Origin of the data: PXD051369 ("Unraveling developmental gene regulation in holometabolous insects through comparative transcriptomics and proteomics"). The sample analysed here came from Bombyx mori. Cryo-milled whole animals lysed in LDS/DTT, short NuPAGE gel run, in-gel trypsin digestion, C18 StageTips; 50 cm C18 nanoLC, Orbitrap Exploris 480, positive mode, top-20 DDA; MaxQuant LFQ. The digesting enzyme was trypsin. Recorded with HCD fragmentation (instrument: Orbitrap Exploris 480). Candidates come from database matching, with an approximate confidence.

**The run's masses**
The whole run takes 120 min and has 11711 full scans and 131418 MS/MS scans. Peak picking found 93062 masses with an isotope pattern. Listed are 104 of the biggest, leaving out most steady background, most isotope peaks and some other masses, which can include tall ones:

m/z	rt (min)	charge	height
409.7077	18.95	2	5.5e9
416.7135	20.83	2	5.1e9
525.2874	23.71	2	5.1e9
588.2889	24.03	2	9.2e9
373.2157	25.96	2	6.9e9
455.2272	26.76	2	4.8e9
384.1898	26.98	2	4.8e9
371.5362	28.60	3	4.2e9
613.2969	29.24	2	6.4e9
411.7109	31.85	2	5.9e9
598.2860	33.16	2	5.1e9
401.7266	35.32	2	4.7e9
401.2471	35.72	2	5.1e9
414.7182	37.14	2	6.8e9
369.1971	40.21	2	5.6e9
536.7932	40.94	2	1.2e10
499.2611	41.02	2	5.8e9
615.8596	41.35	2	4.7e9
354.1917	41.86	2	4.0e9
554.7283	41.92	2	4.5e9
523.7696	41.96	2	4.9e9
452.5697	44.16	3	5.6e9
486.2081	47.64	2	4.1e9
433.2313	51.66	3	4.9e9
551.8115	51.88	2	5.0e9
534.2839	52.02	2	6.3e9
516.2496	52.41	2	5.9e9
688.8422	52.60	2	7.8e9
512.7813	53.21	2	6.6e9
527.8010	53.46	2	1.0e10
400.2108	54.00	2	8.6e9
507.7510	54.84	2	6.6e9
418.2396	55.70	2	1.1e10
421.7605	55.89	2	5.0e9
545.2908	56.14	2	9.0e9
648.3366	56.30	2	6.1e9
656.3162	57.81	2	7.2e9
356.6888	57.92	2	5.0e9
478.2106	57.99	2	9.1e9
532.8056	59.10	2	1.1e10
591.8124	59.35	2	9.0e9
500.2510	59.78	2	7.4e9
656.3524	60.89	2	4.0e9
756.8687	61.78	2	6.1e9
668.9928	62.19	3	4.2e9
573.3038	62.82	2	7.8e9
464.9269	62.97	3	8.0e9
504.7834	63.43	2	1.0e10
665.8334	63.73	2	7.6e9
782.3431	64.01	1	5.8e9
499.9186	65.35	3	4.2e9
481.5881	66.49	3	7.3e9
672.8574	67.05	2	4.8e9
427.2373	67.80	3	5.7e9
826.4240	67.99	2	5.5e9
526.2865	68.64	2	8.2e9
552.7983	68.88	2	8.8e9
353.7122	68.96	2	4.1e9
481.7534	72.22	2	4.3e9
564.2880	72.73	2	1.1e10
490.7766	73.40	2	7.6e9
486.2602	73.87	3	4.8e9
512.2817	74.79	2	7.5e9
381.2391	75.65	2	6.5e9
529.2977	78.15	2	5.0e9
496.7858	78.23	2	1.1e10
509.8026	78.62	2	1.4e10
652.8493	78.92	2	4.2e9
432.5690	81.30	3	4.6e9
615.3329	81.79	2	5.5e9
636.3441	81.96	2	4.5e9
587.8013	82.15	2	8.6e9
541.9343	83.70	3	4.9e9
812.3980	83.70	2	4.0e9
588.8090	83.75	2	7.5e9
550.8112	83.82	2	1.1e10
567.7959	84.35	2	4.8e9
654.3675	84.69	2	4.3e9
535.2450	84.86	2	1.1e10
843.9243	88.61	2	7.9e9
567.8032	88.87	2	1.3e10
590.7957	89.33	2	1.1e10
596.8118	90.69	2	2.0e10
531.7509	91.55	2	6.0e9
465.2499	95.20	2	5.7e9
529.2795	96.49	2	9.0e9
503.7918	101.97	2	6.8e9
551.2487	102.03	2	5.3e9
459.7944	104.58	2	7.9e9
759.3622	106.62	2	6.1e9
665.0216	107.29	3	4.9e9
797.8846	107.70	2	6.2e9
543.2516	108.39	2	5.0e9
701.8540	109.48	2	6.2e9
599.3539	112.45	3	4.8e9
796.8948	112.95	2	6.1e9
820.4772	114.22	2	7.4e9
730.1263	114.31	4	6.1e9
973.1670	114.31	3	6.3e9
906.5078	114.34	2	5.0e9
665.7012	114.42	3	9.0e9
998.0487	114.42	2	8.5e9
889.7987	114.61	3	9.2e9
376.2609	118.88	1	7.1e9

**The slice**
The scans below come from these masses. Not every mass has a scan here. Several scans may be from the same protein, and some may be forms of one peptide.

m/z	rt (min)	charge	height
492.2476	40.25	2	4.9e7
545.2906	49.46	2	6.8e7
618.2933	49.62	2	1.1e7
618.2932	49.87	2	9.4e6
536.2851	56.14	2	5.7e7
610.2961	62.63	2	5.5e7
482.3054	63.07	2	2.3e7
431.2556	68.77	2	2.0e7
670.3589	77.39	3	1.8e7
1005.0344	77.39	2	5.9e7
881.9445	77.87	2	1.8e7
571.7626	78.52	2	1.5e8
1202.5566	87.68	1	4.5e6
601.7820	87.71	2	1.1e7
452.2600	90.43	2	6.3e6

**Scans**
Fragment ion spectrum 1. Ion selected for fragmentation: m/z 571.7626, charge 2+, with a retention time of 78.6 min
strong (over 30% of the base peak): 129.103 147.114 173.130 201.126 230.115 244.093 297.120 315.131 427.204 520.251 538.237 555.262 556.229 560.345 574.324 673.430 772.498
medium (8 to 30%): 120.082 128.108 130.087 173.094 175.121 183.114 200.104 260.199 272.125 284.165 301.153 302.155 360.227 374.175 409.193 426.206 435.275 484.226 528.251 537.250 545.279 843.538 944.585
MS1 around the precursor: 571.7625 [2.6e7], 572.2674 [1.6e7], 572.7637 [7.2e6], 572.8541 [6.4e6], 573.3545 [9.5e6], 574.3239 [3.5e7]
First choice: none found

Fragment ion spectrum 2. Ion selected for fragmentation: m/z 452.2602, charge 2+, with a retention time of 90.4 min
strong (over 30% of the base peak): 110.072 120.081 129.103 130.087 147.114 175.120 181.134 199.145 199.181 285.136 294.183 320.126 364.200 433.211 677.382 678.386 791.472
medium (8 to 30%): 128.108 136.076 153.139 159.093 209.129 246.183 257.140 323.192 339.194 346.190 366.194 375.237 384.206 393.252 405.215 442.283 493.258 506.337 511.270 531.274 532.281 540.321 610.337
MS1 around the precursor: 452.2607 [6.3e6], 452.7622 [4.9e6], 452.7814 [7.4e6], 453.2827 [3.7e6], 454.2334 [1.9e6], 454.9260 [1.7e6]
First choice: [Acetyl]-ALHFVFK [60%]
Protein: Cytosolic juvenile hormone binding protein 36 kDa subunit (cJHBP, Q9U557), if the peptide is right
Fragment annotation: F immonium 120.081 | y(1)-H2O 129.103 | y(1) 147.114 | H immonium 110.072 | y(1)-NH3 130.087 | a(2) 199.145 | y(5) 677.382 | y(2) 294.183 | internal-HF 285.136 | b(3) 364.200 | y(4) 540.321 | b(4) 511.270 | internal-HFV 384.206 | y(3) 393.252 | y(5)++ 339.194 | b(2)-H2O 209.129 | internal-HFVF 531.274 | internal-HF-CO 257.140 | b(3)-H2O 346.190 | b(5) 610.337 | b(4)-H2O 493.258

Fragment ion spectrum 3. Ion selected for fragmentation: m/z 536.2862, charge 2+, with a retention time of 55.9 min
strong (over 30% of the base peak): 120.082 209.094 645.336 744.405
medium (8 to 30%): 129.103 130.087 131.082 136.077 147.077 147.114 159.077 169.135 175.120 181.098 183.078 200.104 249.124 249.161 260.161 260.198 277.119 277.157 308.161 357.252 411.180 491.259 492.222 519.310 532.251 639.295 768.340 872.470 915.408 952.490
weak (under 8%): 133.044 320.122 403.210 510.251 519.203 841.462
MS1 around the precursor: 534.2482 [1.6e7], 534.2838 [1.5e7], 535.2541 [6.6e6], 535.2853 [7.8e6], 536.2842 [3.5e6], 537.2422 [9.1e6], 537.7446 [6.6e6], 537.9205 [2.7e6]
First choice: AQTNNWPIK [90%]
Protein: Cytosolic juvenile hormone binding protein 36 kDa subunit (cJHBP, Q9U557)
Fragment annotation: y(1) 147.114 | y(1)-H2O 129.103 | y(3) 357.252 | y(1)-NH3 130.087 | y(7) 872.470 | b(2) 200.104 | b(2)-NH3 183.078 | y(2) 260.198

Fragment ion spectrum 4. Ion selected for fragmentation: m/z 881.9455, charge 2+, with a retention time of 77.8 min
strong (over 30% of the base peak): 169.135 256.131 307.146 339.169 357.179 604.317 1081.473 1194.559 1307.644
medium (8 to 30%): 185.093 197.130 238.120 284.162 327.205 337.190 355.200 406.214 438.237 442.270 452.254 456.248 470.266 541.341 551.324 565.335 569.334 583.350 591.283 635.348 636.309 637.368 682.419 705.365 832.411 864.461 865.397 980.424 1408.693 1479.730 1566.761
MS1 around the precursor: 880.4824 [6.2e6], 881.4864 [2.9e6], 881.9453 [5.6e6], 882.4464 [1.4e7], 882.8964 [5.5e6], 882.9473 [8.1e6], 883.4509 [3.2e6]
First choice: VPSATIITDC[Carbamidomethyl]TPTVC[Carbamidomethyl]K [99%]
Protein: Cuticle protein (A0A8R1WJL2)
Fragment annotation: y(10) 1194.559 | y(9) 1081.473 | y(5) 604.317 | y(2) 307.146 | y(11) 1307.644 | internal-PSAT 357.179 | a(2) 169.135 | internal-PSA 256.131 | internal-PSA-H2O 238.120 | y(12) 1408.693 | y(8) 980.424 | b(2) 197.130 | y(7) 865.397 | internal-PSATI 470.266 | b(5)-H2O 438.237 | y(14) 1566.761 | b(6) 569.334 | b(5) 456.248 | b(4) 355.200 | b(6)-H2O 551.324 | internal-PS 185.093 | b(3) 284.162 | a(6) 541.341 | internal-PSATII 583.350 | y(6) 705.365 | y(3) 406.214 | a(4) 327.205 | y(15)++ 832.411 | b(4)-H2O 337.190 | y(13) 1479.730 | b(7) 682.419

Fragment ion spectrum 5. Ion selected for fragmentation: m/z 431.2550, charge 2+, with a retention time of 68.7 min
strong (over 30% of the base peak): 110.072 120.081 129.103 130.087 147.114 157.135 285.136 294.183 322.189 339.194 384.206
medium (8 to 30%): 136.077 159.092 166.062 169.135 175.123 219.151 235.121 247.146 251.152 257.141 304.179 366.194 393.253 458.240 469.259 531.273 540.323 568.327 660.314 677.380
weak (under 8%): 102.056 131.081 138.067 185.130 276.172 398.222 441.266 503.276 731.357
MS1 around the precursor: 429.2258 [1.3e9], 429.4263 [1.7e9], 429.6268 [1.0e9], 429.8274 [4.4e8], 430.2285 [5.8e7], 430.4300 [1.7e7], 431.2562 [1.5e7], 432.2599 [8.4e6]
First choice: ALHFVFK [99%]
Protein: Cytosolic juvenile hormone binding protein 36 kDa subunit (cJHBP, Q9U557)
Fragment annotation: H immonium 110.072 | a(2) 157.135 | y(1)-H2O 129.103 | F immonium 120.081 | y(1)-NH3 130.087 | y(1) 147.114 | internal-HF 285.136 | b(3) 322.189 | y(2) 294.183 | y(5)++ 339.194 | internal-HFV 384.206 | y(4) 540.323 | y(5) 677.380 | b(4) 469.259 | internal-HF-CO 257.141 | y(3) 393.253 | b(5) 568.327 | internal-HFVF 531.273 | internal-LH 251.152 | internal-FV 247.146 | b(3)-H2O 304.179 | internal-FV-CO 219.151 | y(2)-H2O 276.172 | a(4) 441.266 | b(2) 185.130 | internal-LHF 398.222

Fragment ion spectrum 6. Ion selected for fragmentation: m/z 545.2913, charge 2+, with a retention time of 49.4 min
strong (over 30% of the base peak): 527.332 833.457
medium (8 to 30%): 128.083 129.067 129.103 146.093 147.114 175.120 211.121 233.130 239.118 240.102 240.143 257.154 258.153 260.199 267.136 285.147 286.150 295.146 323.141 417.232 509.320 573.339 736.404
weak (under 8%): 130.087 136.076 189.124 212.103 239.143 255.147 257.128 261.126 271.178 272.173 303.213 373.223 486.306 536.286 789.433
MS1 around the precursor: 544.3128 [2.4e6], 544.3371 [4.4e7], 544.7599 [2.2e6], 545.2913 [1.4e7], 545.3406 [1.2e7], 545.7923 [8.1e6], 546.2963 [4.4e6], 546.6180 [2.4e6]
First choice: QQPYSITPR [99%]
Protein: Cuticle protein (A0A8R1WJL2)
Fragment annotation: y(7) 833.457 | y(5) 573.339 | b(2)-H2O 239.118 | y(1) 175.120 | y(6) 736.404 | internal-PY-CO 233.130 | b(2)-NH3 240.102 | y(7)++ 417.232 | b(2) 257.128 | Y immonium 136.076 | y(3) 373.223 | y(4) 486.306 | y(2) 272.173 | internal-PY 261.126 | y(2)-NH3 255.147 | precursor-H2O++ 536.286

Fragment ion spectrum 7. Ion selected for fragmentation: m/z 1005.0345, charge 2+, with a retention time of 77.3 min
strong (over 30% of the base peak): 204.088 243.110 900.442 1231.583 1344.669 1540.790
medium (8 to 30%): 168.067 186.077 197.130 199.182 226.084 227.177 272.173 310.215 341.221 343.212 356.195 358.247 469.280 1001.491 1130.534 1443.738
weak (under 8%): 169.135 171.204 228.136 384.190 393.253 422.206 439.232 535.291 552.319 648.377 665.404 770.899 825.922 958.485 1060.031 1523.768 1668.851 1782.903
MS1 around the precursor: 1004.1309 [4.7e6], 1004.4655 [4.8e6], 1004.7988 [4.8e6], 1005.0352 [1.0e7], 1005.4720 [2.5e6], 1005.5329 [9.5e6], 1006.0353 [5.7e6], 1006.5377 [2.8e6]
First choice: IINQPVITETPC[Carbamidomethyl]NSVAPR [99%]
Protein: Cuticle protein (A0A8R1WJL2)
Fragment annotation: y(14) 1540.790 | y(11) 1231.583 | y(8) 900.442 | y(12) 1344.669 | internal-NQ 243.110 | a(2) 199.182 | y(9) 1001.491 | b(2) 227.177 | y(10) 1130.534 | b(3) 341.221 | b(4) 469.280 | internal-PV 197.130 | y(13) 1443.738 | y(2) 272.173 | internal-INQ 356.195 | internal-PVI 310.215 | y(3) 343.212 | internal-PV-CO 169.135 | b(6) 665.404 | y(15)-H2O++ 825.922 | internal-IN 228.136 | y(14)-NH3 1523.768 | y(14)++ 770.899 | internal-NQPV 439.232 | y(16) 1782.903 | y(15) 1668.851 | b(6)-NH3 648.377

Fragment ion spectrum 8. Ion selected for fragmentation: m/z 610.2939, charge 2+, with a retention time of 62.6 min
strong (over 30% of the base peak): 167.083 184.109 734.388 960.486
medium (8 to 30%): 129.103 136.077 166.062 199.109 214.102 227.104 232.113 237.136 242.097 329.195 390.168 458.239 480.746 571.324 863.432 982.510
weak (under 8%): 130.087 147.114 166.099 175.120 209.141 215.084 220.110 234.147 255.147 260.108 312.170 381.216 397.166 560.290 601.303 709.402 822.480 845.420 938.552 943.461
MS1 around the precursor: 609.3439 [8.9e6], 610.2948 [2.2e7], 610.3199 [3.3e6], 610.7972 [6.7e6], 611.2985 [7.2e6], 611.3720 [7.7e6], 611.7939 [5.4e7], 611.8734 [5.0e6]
First choice: QMPEYIEGPR [99%]
Protein: Cuticle protein (A0A8R1WJL2)
Fragment annotation: y(8) 960.486 | y(6) 734.388 | internal-PE 227.104 | a(2) 232.113 | y(3) 329.195 | y(7) 863.432 | internal-PE-CO 199.109 | b(2)-H2O 242.097 | y(5) 571.324 | y(8)++ 480.746 | y(4) 458.239 | internal-PEY 390.168 | Y immonium 136.077 | b(2) 260.108 | y(1) 175.120 | y(3)-NH3 312.170 | y(8)-NH3 943.461 | y(7)-H2O 845.420 | y(2)-NH3 255.147
Likely co-fragmented peptide: VHC[Carbamidomethyl]LNTLFSK (2+, m/z 609.82): y(1) 147.114 | y(2) 234.147 | b(2) 237.136 | y(3) 381.216 | b(3) 397.166 | y(7) 822.480 | y(8) 982.510

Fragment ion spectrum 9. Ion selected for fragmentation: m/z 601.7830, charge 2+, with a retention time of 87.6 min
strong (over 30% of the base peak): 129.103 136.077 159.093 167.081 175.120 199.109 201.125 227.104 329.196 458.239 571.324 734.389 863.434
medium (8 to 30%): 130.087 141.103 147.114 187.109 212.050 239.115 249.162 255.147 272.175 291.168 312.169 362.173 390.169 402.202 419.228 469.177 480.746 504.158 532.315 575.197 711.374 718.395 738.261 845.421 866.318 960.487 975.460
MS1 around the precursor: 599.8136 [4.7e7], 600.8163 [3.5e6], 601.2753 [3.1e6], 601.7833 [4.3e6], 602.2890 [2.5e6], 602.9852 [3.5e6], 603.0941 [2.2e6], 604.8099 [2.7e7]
Compared with scan 8, the neutral mass is about 17.02 Da lighter. The peaks in common include that scan's y(1), y(3), y(4), y(5), y(6), y(7), y(8) and y(8)++.
First choice: [Gln->pyro-Glu]-QMPEYIEGPR [99%]
Protein: Cuticle protein (A0A8R1WJL2)
Fragment annotation: y(6) 734.389 | internal-PE 227.104 | Y immonium 136.077 | y(7) 863.434 | y(3) 329.196 | y(5) 571.324 | internal-PE-CO 199.109 | y(4) 458.239 | y(1) 175.120 | internal-PEY 390.169 | y(8) 960.487 | y(8)++ 480.746 | y(2) 272.175 | b(4) 469.177 | y(7)-H2O 845.421 | y(3)-NH3 312.169 | y(2)-NH3 255.147

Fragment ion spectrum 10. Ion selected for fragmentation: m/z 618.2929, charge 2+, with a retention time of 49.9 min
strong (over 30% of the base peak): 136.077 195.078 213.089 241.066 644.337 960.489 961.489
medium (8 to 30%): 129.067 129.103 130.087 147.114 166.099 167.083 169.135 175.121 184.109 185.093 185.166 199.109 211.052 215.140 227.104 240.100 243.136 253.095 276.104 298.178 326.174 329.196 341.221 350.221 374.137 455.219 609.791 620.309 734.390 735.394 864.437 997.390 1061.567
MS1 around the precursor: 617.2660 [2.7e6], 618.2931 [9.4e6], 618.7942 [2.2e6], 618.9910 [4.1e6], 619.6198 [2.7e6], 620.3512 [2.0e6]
Relative to scan 8, the neutral mass is about 16.00 Da heavier. Shared peaks include that scan's y(1), y(3), y(6) and y(8). Shifted by that mass: that scan's b(2) to 276.104.
First choice: QM[Oxidation]PEYIEGPR [90%]
Protein: Cuticle protein (A0A8R1WJL2)
Fragment annotation: Y immonium 136.077 | y(8) 960.489 | y(1) 175.121 | y(3) 329.196 | precursor-NH3++ 609.791 | y(6) 734.390 | b(2) 276.104

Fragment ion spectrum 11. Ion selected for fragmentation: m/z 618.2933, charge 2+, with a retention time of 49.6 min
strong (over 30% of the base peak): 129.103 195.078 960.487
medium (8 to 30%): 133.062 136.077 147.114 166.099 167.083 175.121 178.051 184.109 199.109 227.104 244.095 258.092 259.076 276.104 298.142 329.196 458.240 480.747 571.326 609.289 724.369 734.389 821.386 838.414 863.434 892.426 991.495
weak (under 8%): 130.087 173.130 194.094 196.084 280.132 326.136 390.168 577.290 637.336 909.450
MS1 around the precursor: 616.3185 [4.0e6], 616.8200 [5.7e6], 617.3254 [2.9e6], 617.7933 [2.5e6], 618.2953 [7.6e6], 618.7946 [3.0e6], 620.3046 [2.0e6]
Same precursor as scan 10 and at about the same time. The peaks in common include scan 10's b(2), y(1), y(3), y(6) and y(8).
First choice: QM[Oxidation]PEYIEGPR [99%]
Protein: Cuticle protein (A0A8R1WJL2)
Fragment annotation: y(8) 960.487 | y(6) 734.389 | y(3) 329.196 | y(1) 175.121 | internal-PE 227.104 | precursor-H2O++ 609.289 | b(2)-NH3 259.076 | y(5) 571.326 | b(2) 276.104 | y(7) 863.434 | Y immonium 136.077 | b(2)-H2O 258.092 | y(4) 458.240 | internal-PE-CO 199.109 | y(8)++ 480.747 | internal-PEY 390.168

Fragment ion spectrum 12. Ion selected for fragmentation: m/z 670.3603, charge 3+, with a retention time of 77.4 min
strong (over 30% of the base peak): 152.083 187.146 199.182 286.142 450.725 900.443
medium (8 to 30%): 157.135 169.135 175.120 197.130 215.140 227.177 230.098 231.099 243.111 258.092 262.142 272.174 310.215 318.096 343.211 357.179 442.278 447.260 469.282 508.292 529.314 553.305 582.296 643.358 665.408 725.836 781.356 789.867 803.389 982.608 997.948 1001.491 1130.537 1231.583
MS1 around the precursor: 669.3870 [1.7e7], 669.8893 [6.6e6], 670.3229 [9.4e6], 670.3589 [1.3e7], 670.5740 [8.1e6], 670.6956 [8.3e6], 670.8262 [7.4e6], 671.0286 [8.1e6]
The same neutral mass as scan 7, in a different charge state and at about the same time. Recurring here: scan 7's b(4), b(6), y(2), y(3), y(8), y(9), y(10) and y(11).
First choice: IINQPVITETPC[Carbamidomethyl]NSVAPR [99%]
Protein: Cuticle protein (A0A8R1WJL2)
Fragment annotation: y(8) 900.443 | y(8)++ 450.725 | a(2) 199.182 | internal-IT-CO 187.146 | y(6) 643.358 | y(7) 803.389 | internal-PV 197.130 | internal-NQ 243.111 | internal-PV-CO 169.135 | y(2) 272.174 | b(2) 227.177 | y(1) 175.120 | y(3) 343.211 | y(9) 1001.491 | internal-IT 215.140 | internal-TE 231.099 | y(5) 529.314 | b(4) 469.282 | internal-PVI 310.215 | b(6) 665.408 | y(4) 442.278 | y(11) 1231.583 | internal-PC[Carbamidomethyl] 258.092 | internal-PC[Carbamidomethyl]-CO 230.098 | y(10) 1130.537

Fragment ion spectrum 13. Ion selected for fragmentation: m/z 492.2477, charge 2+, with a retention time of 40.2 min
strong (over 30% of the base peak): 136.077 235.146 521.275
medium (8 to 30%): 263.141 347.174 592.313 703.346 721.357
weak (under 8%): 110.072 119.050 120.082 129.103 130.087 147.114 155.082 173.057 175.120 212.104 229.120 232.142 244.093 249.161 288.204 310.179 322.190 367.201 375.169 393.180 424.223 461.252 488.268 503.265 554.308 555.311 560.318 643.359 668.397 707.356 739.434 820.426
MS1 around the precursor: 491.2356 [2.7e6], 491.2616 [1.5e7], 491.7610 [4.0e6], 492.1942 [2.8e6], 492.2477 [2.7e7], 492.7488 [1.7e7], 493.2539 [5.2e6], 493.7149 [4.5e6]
First choice: YVEAPGGYK [99%]
Protein: Cytosolic juvenile hormone binding protein 36 kDa subunit (cJHBP, Q9U557)
Fragment annotation: Y immonium 136.077 | a(2) 235.146 | y(5) 521.275 | y(7) 721.357 | y(6) 592.313 | y(7)-H2O 703.346 | b(2) 263.141 | y(8) 820.426 | internal-PGGY 375.169 | y(1)-H2O 129.103 | y(1) 147.114 | internal-PGG 212.104 | y(3) 367.201 | y(4) 424.223 | y(2) 310.179 | y(1)-NH3 130.087 | internal-VE 229.120 | internal-PG 155.082

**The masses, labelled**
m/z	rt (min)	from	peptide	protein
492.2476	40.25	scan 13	YVEAPGGYK	cJHBP
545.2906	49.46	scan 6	QQPYSITPR	Cuticle protein (A0A8R1WJL2)
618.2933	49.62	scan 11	QM[Oxidation]PEYIEGPR	Cuticle protein (A0A8R1WJL2)
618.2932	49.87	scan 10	QM[Oxidation]PEYIEGPR	Cuticle protein (A0A8R1WJL2)
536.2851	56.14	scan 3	AQTNNWPIK	cJHBP
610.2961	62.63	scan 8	QMPEYIEGPR	Cuticle protein (A0A8R1WJL2)
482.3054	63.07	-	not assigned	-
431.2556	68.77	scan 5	ALHFVFK	cJHBP
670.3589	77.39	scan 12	IINQPVITETPC[Carbamidomethyl]NSVAPR	Cuticle protein (A0A8R1WJL2)
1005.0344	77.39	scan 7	IINQPVITETPC[Carbamidomethyl]NSVAPR	Cuticle protein (A0A8R1WJL2)
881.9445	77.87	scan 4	VPSATIITDC[Carbamidomethyl]TPTVC[Carbamidomethyl]K	Cuticle protein (A0A8R1WJL2)
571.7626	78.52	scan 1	not assigned	-
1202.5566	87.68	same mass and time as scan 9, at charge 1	[Gln->pyro-Glu]-QMPEYIEGPR	Cuticle protein (A0A8R1WJL2)
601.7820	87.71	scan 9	[Gln->pyro-Glu]-QMPEYIEGPR	Cuticle protein (A0A8R1WJL2)
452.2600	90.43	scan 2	[Acetyl]-ALHFVFK (uncertain)	cJHBP, if the peptide is right

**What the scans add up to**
- Scans 3, 5 and 13: 3 peptides of Cytosolic juvenile hormone binding protein 36 kDa subunit (cJHBP, Q9U557). These scans cover residues 6-12, 100-108 and 115-123 of its 284 residues. Scan 2 may belong here too.
- Scans 4, 6, 7, 8, 9, 10, 11 and 12: 4 peptides of Cuticle protein (A0A8R1WJL2). These scans cover residues 25-43 and 92-125 of its 223 residues.